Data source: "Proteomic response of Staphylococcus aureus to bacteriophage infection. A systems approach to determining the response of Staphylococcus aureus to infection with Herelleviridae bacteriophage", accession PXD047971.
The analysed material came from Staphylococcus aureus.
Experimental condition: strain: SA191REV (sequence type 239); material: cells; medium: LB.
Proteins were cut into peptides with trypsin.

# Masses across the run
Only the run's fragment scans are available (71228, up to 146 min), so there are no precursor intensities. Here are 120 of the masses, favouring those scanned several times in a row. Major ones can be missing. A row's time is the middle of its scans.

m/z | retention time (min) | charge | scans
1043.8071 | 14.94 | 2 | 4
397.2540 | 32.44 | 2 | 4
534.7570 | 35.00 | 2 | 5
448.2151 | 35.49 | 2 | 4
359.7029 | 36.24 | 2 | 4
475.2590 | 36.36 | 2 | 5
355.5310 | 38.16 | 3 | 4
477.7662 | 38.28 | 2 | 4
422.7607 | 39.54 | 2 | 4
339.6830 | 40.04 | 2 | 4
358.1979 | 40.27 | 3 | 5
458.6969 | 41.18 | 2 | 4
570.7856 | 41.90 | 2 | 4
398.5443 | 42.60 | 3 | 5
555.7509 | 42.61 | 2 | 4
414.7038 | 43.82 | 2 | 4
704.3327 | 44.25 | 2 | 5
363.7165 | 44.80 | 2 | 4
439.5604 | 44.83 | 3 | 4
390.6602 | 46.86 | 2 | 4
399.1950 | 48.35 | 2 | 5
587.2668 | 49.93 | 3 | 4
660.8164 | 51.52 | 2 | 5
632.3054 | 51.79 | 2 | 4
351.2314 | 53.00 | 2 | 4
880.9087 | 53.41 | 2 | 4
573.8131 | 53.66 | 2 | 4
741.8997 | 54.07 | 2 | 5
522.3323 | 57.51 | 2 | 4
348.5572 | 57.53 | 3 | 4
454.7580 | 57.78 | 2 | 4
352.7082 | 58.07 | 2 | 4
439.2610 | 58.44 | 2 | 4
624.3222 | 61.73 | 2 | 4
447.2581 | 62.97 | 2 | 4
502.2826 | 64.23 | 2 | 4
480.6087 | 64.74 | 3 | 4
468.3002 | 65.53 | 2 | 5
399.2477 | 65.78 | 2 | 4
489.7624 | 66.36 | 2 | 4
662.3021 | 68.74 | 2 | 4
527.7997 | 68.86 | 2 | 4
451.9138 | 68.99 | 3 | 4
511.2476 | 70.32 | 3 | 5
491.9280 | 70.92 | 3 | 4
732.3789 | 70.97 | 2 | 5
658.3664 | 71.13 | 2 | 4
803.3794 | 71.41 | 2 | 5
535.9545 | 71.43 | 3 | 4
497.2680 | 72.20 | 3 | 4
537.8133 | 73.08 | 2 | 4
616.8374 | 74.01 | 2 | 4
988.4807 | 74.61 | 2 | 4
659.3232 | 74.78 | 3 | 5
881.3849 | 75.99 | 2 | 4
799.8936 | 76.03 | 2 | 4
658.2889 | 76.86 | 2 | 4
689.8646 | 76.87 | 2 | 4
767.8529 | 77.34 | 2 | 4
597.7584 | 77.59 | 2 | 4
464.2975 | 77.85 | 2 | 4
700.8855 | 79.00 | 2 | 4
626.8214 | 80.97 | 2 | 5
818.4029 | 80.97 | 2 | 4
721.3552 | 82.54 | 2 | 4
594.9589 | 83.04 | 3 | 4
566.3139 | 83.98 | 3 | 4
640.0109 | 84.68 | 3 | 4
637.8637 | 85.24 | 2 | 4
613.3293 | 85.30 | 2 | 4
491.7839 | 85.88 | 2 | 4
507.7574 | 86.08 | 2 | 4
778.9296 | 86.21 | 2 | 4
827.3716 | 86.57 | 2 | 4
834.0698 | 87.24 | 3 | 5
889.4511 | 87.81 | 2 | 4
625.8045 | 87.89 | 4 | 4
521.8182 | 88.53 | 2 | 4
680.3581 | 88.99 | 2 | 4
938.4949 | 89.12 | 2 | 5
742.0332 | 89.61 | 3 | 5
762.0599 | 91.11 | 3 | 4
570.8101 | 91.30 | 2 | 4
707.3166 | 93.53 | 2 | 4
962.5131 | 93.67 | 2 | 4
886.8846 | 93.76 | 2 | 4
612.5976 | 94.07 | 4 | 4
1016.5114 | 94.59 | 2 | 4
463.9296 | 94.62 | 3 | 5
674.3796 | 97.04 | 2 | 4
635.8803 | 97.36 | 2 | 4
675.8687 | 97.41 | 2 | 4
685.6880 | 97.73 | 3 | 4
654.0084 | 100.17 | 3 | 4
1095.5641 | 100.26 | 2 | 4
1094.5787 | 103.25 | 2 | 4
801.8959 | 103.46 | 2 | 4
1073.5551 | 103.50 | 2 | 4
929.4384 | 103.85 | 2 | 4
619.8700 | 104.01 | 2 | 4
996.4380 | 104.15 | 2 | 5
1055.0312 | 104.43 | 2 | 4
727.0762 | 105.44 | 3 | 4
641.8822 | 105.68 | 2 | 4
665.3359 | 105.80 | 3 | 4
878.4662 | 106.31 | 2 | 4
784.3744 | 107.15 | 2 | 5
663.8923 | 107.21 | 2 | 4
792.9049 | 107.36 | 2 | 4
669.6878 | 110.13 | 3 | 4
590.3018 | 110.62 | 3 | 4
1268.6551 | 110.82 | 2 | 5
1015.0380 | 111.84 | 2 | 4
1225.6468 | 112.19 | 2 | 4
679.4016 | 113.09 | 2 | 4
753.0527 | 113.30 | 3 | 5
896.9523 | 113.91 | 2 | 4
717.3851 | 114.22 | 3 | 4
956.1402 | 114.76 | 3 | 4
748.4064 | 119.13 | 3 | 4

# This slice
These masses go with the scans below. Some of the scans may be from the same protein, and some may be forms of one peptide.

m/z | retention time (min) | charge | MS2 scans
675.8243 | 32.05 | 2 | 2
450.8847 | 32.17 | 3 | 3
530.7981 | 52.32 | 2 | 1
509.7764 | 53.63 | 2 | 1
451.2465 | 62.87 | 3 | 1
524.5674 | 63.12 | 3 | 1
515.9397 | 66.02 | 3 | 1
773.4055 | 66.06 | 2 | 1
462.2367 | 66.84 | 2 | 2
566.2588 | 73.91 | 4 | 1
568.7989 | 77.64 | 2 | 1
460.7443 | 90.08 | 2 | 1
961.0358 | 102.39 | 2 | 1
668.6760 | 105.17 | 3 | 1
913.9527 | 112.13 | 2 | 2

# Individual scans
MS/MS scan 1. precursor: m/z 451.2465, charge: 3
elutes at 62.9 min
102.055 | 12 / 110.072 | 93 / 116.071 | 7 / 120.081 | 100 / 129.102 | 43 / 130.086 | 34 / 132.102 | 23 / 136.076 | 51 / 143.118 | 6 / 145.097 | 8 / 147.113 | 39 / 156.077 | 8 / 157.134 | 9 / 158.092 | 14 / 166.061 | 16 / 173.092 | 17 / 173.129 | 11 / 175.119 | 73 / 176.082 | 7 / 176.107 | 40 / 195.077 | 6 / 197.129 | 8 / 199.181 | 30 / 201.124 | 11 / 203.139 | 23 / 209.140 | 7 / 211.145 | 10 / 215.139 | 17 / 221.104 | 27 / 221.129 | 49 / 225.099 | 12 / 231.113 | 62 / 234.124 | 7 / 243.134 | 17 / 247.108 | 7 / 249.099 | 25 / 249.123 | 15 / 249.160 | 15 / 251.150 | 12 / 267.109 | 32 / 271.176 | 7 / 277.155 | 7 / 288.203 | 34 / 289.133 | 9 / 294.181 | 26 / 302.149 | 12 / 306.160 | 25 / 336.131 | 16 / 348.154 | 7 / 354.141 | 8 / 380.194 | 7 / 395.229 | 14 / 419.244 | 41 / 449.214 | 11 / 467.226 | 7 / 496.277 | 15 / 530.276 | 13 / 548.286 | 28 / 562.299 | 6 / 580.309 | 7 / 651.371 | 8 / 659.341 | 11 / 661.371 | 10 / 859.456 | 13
Best candidate: LIEHSIYTTFK (secure)
Protein: CDP-glycerol:poly(Glycerophosphate) glycerophosphotransferase (tagF_2, A0A8G2I0V2)
Fragment annotation: imm E (102.06); imm H (110.07); imm F (120.08); y1-H2O (129.10); y1-NH3 (130.09); imm Y (136.08); y1 (147.11); a2 (199.18); y2-NH3 (277.16); y2 (294.18); int. EHS-H2O (336.13); int. EHS (354.14); int. IEH (380.19); y3 (395.23); int. IEHS (467.23); y4 (496.28); b5-H2O (562.30); b5 (580.31); y5 (659.34); y7 (859.46)

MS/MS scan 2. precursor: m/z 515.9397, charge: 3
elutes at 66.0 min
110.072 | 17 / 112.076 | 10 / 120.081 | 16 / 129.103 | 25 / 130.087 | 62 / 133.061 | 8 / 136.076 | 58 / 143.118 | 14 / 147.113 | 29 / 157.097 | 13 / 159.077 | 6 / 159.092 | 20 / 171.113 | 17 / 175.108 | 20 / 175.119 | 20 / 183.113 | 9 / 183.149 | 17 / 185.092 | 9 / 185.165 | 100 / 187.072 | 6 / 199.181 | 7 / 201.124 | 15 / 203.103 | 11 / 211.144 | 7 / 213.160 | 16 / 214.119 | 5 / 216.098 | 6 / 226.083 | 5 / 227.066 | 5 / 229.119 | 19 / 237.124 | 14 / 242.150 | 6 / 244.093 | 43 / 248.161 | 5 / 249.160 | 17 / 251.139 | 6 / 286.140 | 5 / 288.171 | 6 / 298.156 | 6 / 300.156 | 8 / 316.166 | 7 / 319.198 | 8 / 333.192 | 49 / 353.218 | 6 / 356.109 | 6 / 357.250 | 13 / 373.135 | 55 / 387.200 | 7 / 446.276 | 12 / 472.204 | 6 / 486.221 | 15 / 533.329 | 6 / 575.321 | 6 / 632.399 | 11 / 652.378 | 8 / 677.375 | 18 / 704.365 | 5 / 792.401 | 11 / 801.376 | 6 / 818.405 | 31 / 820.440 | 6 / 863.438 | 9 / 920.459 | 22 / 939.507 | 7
Best candidate: TTYLQTWHGTPLK (uncertain) or TTYIQTWHGTPLK (uncertain)
Leucine and isoleucine cannot be told apart here.
Protein: CDP-glycerol:poly(Glycerophosphate) glycerophosphotransferase (tagF_2, A0A8G2I0V2)
Fragment annotation (best match): imm H (110.07); y1-H2O (129.10); y1-NH3 (130.09); imm Y (136.08); y1 (147.11); imm W (159.09); a2 (175.11); b2-H2O (185.09); b2 (203.10); y5-H2O++ (249.16); y3 (357.25); y6 (652.38); y7-H2O (820.44); y8 (939.51)
Likely interfering peptide: LVNEEIWK [z=2] - b2 (213.16); y2 (333.19); y3 (446.28); y4 (575.32); y5 (704.37); y6 (818.41)

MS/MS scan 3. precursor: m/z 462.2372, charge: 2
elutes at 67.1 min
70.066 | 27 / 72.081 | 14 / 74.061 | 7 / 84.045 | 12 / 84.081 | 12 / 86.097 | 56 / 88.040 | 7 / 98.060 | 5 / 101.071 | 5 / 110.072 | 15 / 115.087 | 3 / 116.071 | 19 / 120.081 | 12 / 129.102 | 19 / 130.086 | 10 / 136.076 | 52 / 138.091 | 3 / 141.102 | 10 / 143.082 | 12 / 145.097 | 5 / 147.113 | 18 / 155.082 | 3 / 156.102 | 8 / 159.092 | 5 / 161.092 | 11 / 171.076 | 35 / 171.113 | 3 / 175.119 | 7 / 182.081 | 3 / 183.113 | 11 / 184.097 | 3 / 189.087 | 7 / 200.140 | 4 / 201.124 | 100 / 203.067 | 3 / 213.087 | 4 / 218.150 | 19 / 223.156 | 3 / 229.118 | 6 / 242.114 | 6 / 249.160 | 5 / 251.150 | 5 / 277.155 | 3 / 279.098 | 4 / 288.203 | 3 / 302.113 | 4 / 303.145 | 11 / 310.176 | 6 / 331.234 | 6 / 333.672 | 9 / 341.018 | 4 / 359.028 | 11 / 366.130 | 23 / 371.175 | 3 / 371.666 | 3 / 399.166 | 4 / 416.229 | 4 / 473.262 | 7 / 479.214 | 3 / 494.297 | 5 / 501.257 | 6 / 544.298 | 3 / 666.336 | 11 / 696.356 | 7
Best candidate: none found

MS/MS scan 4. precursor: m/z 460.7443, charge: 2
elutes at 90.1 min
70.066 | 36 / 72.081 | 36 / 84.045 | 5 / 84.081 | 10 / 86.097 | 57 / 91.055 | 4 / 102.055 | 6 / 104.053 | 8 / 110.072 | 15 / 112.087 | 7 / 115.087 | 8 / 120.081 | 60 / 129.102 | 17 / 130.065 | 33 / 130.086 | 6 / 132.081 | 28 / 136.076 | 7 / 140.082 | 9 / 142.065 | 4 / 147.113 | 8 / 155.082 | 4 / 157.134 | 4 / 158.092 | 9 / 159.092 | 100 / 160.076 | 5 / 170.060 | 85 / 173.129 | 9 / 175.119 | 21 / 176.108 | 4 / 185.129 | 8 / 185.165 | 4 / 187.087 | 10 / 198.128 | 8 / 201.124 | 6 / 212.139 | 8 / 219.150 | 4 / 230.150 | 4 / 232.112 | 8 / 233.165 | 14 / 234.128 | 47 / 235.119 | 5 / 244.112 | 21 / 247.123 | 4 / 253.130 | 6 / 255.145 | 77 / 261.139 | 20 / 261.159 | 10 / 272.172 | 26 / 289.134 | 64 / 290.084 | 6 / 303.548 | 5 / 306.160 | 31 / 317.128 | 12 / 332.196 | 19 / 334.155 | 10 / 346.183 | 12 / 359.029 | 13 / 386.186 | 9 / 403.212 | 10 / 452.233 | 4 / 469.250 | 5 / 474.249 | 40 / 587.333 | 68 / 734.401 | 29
Best candidate: WFLAMPR (secure)
Protein: CDP-glycerol:poly(Glycerophosphate) glycerophosphotransferase (tagF_2, A0A8G2I0V2)
Fragment annotation: imm P (70.07); imm L/I (86.10); imm M (104.05); imm R-NH3 (112.09); imm F (120.08); int. LA-CO (157.13); y1-NH3 (158.09); imm W (159.09); y1 (175.12); int. LA (185.13); int. FL-CO (233.17); y2-NH3 (255.15); int. FL (261.16); y2 (272.17); a2 (306.16); int. FLA (332.20); b2 (334.16); y3-NH3 (386.19); y3 (403.21); prec-NH3++ (452.23); y4 (474.25); y5 (587.33); y6 (734.40)

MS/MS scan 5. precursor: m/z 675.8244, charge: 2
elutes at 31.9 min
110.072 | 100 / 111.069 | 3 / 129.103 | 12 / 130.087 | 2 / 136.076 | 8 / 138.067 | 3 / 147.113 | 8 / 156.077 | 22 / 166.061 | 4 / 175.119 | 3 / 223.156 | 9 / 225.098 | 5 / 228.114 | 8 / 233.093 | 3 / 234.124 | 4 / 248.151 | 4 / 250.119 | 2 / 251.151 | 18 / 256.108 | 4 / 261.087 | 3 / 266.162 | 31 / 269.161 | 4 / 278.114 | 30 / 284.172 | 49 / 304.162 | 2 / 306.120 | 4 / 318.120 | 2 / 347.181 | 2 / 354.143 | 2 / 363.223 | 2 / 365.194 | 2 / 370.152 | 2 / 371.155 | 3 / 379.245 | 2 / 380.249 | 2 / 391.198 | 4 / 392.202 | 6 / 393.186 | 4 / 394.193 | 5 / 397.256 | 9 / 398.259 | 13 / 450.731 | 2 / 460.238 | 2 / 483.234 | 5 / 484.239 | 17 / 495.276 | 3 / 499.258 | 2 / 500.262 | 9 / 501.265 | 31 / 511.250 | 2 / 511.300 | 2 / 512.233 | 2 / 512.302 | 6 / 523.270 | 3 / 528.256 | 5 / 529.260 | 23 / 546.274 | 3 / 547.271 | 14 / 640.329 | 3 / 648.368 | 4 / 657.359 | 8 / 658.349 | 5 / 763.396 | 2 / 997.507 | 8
Best candidate: HSEPHDSATTIR (secure)
Protein: Uncharacterized protein (GAY51_10915, A0A6A9H2B2)
Fragment annotation: imm H (110.07); y1 (175.12); b2 (225.10); b3 (354.14); y8++ (450.73); y9++ (499.26); y6 (648.37); y7 (763.40); y9 (997.51)

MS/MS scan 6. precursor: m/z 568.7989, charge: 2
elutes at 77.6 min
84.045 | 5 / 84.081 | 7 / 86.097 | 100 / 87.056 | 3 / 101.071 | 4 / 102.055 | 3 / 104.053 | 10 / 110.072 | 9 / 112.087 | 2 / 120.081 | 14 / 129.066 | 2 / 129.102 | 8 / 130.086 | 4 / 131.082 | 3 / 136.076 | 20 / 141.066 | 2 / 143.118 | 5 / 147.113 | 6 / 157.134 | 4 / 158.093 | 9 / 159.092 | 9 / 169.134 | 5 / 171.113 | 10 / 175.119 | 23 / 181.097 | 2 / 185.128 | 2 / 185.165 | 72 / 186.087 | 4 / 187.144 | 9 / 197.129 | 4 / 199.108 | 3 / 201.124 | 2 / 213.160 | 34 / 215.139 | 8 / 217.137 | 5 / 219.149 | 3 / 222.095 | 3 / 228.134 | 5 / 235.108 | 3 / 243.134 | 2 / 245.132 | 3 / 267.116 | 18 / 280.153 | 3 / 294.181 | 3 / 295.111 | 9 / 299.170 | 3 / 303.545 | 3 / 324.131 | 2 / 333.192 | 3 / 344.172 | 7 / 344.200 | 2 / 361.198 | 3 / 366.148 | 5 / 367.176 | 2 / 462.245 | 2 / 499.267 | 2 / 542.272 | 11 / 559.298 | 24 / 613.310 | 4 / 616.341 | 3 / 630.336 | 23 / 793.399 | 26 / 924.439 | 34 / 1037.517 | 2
Best candidate: VIMYAPTWR (secure)
Protein: CDP-glycerol:poly(Glycerophosphate) glycerophosphotransferase (tagF_2, A0A8G2I0V2)
Fragment annotation: imm L/I (86.10); imm M (104.05); imm R-NH3 (112.09); imm Y (136.08); y1-NH3 (158.09); imm W (159.09); int. PT-CO (171.11); y1 (175.12); int. PT-H2O (181.10); a2 (185.17); int. PT (199.11); b2 (213.16); int. IM-CO (217.14); int. YA (235.11); int. IM (245.13); int. MY-CO (267.12); y4++ (280.15); int. MY (295.11); y2-NH3 (344.17); b3 (344.20); y2 (361.20); int. MYA (366.15); y3 (462.25); y4-NH3 (542.27); y4 (559.30); y5-NH3 (613.31); y5 (630.34); y6 (793.40); y7 (924.44); y8 (1037.52)

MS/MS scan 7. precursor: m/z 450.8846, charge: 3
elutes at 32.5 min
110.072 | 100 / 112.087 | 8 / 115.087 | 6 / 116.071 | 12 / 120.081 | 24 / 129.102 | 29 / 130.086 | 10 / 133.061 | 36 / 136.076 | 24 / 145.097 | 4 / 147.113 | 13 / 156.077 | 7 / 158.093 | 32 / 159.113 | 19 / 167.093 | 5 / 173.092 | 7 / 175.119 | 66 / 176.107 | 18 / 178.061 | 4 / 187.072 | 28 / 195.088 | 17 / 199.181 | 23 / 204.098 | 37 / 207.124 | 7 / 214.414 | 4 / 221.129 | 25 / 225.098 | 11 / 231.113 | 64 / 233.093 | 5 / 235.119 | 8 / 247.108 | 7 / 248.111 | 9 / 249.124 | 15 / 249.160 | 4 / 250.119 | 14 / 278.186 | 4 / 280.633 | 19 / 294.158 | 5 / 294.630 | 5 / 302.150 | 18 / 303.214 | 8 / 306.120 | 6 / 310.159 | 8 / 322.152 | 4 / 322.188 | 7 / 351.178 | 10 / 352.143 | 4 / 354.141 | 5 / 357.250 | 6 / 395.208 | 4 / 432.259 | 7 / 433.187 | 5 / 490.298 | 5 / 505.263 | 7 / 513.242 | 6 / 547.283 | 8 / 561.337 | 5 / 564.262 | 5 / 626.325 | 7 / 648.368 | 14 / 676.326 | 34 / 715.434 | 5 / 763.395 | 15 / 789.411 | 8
Same neutral mass as scan 5, in a different charge state. Recurring here: that scan's b2, b3, y1, y6 and y7.
Best candidate: HSEPHDSATTIR (secure)
Protein: Uncharacterized protein (GAY51_10915, A0A6A9H2B2)
Fragment annotation: imm H (110.07); imm R-NH3 (112.09); y1-NH3 (158.09); y1 (175.12); b2 (225.10); b5++ (294.63); b6++ (352.14); b3 (354.14); b4-H2O (433.19); y4 (490.30); y5 (561.34); y6 (648.37); y7 (763.40)

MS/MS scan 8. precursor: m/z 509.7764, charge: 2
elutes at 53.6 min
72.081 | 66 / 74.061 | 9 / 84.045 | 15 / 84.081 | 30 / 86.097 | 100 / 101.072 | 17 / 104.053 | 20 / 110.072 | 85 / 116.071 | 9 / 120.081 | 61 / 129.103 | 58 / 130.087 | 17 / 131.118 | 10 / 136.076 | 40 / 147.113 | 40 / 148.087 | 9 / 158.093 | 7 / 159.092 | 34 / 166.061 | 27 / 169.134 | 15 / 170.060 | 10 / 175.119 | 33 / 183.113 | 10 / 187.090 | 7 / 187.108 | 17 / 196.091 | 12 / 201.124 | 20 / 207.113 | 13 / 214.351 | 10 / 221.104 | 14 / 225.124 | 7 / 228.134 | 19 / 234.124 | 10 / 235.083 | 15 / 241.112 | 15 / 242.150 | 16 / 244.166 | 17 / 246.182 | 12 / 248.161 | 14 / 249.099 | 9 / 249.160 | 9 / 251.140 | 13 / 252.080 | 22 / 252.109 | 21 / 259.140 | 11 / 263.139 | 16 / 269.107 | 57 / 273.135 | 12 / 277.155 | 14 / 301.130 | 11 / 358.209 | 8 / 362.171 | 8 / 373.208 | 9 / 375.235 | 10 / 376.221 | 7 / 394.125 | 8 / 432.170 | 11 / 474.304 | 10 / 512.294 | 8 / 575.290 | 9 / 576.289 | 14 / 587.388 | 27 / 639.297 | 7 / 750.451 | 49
Best candidate: MHYLVVTR (favoured) or MHYLVISR (outside chance)
The fragments do not clearly separate these candidates.
Protein: CDP-glycerol:poly(Glycerophosphate) glycerophosphotransferase (tagF_2, A0A8G2I0V2), if the peptide is right
Fragment annotation (best match): imm V (72.08); imm T (74.06); imm L/I (86.10); imm M (104.05); imm H (110.07); imm Y (136.08); y1-NH3 (158.09); y1 (175.12); int. VT-H2O (183.11); int. VT (201.12); a2 (241.11); int. YL-CO (249.16); y2-NH3 (259.14); b2 (269.11); int. HY-CO (273.14); int. YL (277.16); int. HY (301.13); y3-NH3 (358.21); y3 (375.24); int. YLV (376.22); b3 (432.17); y4 (474.30); y5 (587.39); y6 (750.45)

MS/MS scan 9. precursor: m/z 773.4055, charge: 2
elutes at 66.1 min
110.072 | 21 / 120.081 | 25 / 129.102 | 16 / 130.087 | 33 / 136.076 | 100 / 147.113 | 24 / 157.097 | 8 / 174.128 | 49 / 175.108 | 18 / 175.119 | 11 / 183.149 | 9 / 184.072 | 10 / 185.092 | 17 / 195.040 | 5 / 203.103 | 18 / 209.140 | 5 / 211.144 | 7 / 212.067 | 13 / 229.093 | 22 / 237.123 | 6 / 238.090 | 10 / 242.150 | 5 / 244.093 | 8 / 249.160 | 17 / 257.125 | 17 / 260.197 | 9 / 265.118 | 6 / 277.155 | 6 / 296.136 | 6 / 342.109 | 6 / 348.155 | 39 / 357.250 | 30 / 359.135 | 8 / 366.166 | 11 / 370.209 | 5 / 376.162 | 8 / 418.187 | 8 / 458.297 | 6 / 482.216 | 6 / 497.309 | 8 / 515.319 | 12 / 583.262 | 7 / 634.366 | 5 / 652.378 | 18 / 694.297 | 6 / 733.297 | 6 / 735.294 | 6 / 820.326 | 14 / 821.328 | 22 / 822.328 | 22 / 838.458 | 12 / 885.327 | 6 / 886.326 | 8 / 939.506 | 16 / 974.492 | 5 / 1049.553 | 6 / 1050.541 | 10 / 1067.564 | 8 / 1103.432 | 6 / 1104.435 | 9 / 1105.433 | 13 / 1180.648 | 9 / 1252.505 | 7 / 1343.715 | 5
Best candidate: TTYLQTWHGTPLK (uncertain) or TTYIQTWHGTPLK (uncertain)
Leucine and isoleucine cannot be told apart here.
Protein: CDP-glycerol:poly(Glycerophosphate) glycerophosphotransferase (tagF_2, A0A8G2I0V2)
Fragment annotation (best match): imm H (110.07); y1-H2O (129.10); y1-NH3 (130.09); imm Y (136.08); y1 (147.11); a2 (175.11); int. PL-CO (183.15); b2-H2O (185.09); b2 (203.10); int. PL (211.14); int. TY-CO (237.12); int. LQ (242.15); int. YL-CO (249.16); y2 (260.20); int. TY (265.12); int. YL (277.16); int. HGT (296.14); b3-H2O (348.16); y3 (357.25); b3 (366.17); y4 (458.30); int. TWHG (482.22); y5-H2O (497.31); y5 (515.32); y6-H2O (634.37); y6 (652.38); y7 (838.46); y8 (939.51); y9-H2O (1049.55); y9-NH3 (1050.54); y9 (1067.56); y10 (1180.65); y11 (1343.72)

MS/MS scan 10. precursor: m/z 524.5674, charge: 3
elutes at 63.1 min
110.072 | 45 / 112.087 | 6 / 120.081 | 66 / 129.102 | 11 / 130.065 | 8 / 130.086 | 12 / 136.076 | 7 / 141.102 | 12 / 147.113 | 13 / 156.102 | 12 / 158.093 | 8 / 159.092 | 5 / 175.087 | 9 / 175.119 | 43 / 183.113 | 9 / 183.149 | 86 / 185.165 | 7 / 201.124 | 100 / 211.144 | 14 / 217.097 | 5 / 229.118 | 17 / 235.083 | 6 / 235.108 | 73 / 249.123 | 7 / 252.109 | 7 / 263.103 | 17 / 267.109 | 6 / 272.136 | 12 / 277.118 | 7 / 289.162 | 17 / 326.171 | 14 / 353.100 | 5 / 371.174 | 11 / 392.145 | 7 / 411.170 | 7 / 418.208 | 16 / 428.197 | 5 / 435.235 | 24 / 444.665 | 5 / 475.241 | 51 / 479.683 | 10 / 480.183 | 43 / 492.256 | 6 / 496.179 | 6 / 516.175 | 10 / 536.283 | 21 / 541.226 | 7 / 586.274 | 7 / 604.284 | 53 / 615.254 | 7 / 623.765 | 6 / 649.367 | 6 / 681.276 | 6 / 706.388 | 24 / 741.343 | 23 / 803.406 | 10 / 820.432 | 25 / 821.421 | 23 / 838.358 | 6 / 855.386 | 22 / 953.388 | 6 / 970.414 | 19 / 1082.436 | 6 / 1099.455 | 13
Best candidate: PIDFEDNHEWNR (secure)
Protein: Uncharacterized protein (GAY51_10915, A0A6A9H2B2)
Fragment annotation: imm H (110.07); imm R-NH3 (112.09); imm F (120.08); y1-NH3 (158.09); imm W (159.09); y1 (175.12); a2 (183.15); int. ID-CO (201.12); b2 (211.14); int. ID (229.12); int. DF-CO (235.11); int. FE-CO (249.12); int. NH (252.11); int. DF (263.10); int. HE (267.11); y2-NH3 (272.14); int. FE (277.12); y2 (289.16); b3 (326.17); y5++ (371.17); int. DFE (392.15); y6++ (428.20); y3 (475.24); int. EDNH (496.18); y8-H2O++ (541.23); y4-H2O (586.27); y4 (604.28); y9-NH3++ (615.25); y9++ (623.77); y10++ (681.28); y5 (741.34); y6-NH3 (838.36); y6 (855.39); y7-NH3 (953.39); y7 (970.41); y8-NH3 (1082.44); y8 (1099.46)

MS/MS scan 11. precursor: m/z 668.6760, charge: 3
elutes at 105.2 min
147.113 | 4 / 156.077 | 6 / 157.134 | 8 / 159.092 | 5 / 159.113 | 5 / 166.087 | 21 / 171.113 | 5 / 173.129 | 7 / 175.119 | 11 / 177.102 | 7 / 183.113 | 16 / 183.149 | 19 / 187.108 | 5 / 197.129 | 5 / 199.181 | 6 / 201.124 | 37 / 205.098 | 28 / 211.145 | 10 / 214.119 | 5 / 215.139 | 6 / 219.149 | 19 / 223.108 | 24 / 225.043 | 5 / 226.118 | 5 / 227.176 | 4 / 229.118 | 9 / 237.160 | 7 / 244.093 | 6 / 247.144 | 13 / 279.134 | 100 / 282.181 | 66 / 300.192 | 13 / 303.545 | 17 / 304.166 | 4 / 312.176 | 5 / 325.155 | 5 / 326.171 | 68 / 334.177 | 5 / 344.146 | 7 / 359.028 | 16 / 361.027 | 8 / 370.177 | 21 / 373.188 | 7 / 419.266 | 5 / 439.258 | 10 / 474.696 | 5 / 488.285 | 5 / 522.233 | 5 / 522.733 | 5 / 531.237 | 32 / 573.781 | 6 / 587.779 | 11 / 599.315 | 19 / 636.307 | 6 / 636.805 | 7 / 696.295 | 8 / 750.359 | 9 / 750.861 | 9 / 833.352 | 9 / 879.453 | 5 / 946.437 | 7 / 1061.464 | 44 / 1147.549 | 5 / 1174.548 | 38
Best candidate: LSNEHDHLDIPIDLLPY (secure)
Protein: Uncharacterized protein (GAY51_10915, A0A6A9H2B2)
Fragment annotation: a2 (173.13); b2-H2O (183.11); b2 (201.12); y2 (279.13); int. DIP (326.17); int. LDIP (439.26); b9-H2O++ (522.23); b9-H2O++ iso1 (522.73); b9++ (531.24); b10++ (587.78); b11++ (636.31); b11++ iso1 (636.81); b6 (696.30); b13++ (750.36); b13++ iso1 (750.86); b7 (833.35); b8 (946.44); b9 (1061.46); b10 (1174.55)

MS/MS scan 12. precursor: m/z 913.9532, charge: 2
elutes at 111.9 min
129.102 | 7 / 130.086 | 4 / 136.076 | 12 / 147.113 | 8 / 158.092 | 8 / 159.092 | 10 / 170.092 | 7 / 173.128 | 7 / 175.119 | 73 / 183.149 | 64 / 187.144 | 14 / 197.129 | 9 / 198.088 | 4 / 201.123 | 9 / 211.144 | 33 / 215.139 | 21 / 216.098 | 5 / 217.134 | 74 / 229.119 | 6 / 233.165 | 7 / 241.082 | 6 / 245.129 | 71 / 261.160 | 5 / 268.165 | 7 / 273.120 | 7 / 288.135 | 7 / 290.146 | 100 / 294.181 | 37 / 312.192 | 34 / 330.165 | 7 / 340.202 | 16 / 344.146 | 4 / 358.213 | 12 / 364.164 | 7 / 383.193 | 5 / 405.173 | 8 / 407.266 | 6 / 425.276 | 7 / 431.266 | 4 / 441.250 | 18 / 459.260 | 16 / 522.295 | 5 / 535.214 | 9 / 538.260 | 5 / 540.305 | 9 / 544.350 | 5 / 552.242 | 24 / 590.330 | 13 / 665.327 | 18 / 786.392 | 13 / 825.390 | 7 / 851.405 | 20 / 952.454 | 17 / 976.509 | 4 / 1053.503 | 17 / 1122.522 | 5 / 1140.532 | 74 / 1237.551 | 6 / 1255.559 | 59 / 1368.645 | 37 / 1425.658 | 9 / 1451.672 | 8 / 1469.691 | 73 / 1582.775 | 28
Best candidate: FPITLDSTTWIFDDR (secure)
Protein: Uncharacterized protein (GAY51_10915, A0A6A9H2B2)
Fragment annotation: y1-NH3 (158.09); imm W (159.09); y1 (175.12); int. PI-CO (183.15); int. IT-CO (187.14); int. IT-H2O (197.13); int. LD-CO (201.12); int. PI (211.14); int. IT (215.14); a2 (217.13); int. LD (229.12); int. IF-CO (233.17); b2 (245.13); int. IF (261.16); y2-NH3 (273.12); int. TW (288.14); y2 (290.15); int. PIT-H2O (294.18); int. PIT (312.19); int. TLD (330.17); b3-H2O (340.20); b3 (358.21); y3 (405.17); int. PITL (425.28); a4 (431.27); b4-H2O (441.25); b4 (459.26); y4-NH3 (535.21); int. PITLD (540.31); y4 (552.24); y5 (665.33); y6 (851.41); y7 (952.45); y8 (1053.50); y9-H2O (1122.52); y9 (1140.53); y10-H2O (1237.55); y10 (1255.56); y11 (1368.65); y12-H2O (1451.67); y12 (1469.69); y13 (1582.78)

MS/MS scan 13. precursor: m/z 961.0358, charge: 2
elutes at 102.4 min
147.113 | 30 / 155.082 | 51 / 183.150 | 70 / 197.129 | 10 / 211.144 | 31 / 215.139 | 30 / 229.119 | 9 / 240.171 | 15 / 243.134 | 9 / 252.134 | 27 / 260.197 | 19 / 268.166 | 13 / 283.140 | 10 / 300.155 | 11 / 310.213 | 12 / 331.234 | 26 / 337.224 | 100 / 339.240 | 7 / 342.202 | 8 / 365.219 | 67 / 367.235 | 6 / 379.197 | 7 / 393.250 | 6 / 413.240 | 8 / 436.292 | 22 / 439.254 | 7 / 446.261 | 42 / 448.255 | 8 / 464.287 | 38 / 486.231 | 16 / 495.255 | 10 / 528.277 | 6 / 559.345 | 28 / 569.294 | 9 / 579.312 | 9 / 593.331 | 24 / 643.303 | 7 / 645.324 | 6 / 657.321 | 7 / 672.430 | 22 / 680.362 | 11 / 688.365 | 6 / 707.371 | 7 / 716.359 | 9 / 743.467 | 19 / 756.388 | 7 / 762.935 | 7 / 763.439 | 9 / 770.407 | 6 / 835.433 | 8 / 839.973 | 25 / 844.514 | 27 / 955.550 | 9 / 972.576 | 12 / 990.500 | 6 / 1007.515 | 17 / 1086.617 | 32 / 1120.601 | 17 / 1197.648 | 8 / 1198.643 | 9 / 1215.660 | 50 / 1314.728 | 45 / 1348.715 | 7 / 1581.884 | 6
Best candidate: ELPGPIVENQTALIDALK (secure)
Protein: CDP-glycerol:poly(Glycerophosphate) glycerophosphotransferase (tagF_2, A0A8G2I0V2)
Fragment annotation: y1 (147.11); a2 (215.14); b2 (243.13); int. PGP (252.13); y2 (260.20); int. LPG (268.17); int. IDA (300.16); int. PIV (310.21); y3 (331.23); int. IVE (342.20); int. LPGP (365.22); int. GPIV (367.24); b4-H2O (379.20); int. ALID (413.24); int. PIVE (439.25); y4 (446.26); int. PGPIV (464.29); y5 (559.35); int. PGPIVE (593.33); y6 (672.43); y7 (743.47); y14++ (762.94); y14++ iso1 (763.44); y16++ (839.97); y8 (844.51); y9-NH3 (955.55); y9 (972.58); y10 (1086.62); y11-H2O (1197.65); y11-NH3 (1198.64); y11 (1215.66); y12 (1314.73); y15 (1581.88)

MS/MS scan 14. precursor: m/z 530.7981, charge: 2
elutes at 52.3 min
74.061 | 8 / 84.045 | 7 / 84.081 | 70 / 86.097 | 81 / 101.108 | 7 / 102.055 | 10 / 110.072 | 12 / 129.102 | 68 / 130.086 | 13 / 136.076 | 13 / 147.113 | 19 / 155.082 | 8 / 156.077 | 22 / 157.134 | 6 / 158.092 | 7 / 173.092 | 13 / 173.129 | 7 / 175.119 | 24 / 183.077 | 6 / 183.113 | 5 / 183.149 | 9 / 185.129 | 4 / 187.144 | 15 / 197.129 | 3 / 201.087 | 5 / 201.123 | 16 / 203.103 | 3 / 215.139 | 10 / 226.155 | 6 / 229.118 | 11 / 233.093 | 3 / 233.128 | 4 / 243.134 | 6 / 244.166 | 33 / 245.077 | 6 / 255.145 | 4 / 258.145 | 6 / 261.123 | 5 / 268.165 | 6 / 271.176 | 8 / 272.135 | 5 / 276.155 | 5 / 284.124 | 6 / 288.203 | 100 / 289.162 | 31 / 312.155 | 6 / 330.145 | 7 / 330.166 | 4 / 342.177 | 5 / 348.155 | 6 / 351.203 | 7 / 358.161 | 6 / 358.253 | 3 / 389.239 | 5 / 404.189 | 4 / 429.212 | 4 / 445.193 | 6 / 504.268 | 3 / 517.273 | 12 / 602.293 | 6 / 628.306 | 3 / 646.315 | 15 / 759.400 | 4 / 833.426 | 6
Best candidate: KVSIEDLEK (secure)
Protein: Uncharacterized protein (GAY51_10915, A0A6A9H2B2)
Fragment annotation: imm E-H2O (84.05); imm K-NH3 (84.08); imm L/I (86.10); a1 (101.11); imm E (102.06); y1-H2O (129.10); y1-NH3 (130.09); y1 (147.11); y2-H2O (258.15); y2 (276.16); y3 (389.24); y4 (504.27); y7 (833.43)

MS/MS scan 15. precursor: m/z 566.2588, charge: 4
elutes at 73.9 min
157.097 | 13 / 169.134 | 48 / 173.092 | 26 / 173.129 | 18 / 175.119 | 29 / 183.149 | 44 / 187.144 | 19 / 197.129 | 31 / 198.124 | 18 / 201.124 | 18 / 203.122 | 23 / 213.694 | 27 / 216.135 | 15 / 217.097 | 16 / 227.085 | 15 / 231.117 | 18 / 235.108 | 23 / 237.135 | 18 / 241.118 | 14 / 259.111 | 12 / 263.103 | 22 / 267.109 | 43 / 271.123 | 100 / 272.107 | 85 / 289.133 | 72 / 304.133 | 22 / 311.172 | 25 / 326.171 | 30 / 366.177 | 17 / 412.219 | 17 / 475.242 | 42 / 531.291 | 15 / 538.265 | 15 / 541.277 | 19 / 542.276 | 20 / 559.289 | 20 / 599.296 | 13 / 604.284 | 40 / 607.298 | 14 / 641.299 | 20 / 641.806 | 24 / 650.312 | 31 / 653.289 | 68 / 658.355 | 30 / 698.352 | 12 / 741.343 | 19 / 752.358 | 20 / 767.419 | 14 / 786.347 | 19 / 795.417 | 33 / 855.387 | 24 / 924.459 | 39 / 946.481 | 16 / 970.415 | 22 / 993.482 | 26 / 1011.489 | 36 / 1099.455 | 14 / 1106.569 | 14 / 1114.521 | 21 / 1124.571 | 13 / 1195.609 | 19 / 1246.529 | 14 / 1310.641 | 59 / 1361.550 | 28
Relative to scan 10, the neutral mass is about 690.33 Da heavier. Shared peaks include scan 10's y1, y3, y4, y5, y6, y7 and y8.
Best candidate: GVFDGSKPIDFEDNHEWNR (secure)
Protein: Uncharacterized protein (GAY51_10915, A0A6A9H2B2)
Fragment annotation: b2 (157.10); y1 (175.12); y3 (475.24); y4 (604.28); y5 (741.34); y12++ (786.35); y6 (855.39); y7 (970.42); y8 (1099.46); y9 (1246.53); y10 (1361.55)

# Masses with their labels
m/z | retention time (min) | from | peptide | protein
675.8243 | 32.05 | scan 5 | HSEPHDSATTIR | Uncharacterized protein (A0A6A9H2B2)
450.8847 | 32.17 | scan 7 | HSEPHDSATTIR | Uncharacterized protein (A0A6A9H2B2)
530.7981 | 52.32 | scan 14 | KVSIEDLEK | Uncharacterized protein (A0A6A9H2B2)
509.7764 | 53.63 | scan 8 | MHYLVVTR (uncertain) | CDP-glycerol:poly(Glycerophosphate) glycerophosphotransferase (A0A8G2I0V2), if the peptide is right
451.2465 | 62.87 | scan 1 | LIEHSIYTTFK | CDP-glycerol:poly(Glycerophosphate) glycerophosphotransferase (A0A8G2I0V2)
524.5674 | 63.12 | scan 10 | PIDFEDNHEWNR | Uncharacterized protein (A0A6A9H2B2)
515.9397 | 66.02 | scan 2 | TTYLQTWHGTPLK (I or L uncertain) | CDP-glycerol:poly(Glycerophosphate) glycerophosphotransferase (A0A8G2I0V2)
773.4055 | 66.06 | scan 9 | TTYLQTWHGTPLK (I or L uncertain) | CDP-glycerol:poly(Glycerophosphate) glycerophosphotransferase (A0A8G2I0V2)
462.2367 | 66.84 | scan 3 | not assigned | -
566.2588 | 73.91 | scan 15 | GVFDGSKPIDFEDNHEWNR | Uncharacterized protein (A0A6A9H2B2)
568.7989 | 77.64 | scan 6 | VIMYAPTWR | CDP-glycerol:poly(Glycerophosphate) glycerophosphotransferase (A0A8G2I0V2)
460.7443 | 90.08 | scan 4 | WFLAMPR | CDP-glycerol:poly(Glycerophosphate) glycerophosphotransferase (A0A8G2I0V2)
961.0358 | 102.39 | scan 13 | ELPGPIVENQTALIDALK | CDP-glycerol:poly(Glycerophosphate) glycerophosphotransferase (A0A8G2I0V2)
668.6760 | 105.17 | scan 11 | LSNEHDHLDIPIDLLPY | Uncharacterized protein (A0A6A9H2B2)
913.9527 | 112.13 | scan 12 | FPITLDSTTWIFDDR | Uncharacterized protein (A0A6A9H2B2)

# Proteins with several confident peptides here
- Scans 1, 2, 4, 6, 9 and 13: 5 peptides of CDP-glycerol:poly(Glycerophosphate) glycerophosphotransferase (tagF_2, A0A8G2I0V2). These scans cover residues 9-19, 86-92, 112-124, 215-223 and 334-351 of its 390 residues. Scan 8 may belong here too.
- Scans 5, 7, 10, 11, 12, 14 and 15: 6 peptides of Uncharacterized protein (GAY51_10915, A0A6A9H2B2). These scans cover residues 10-52 and 90-118 of its 160 residues.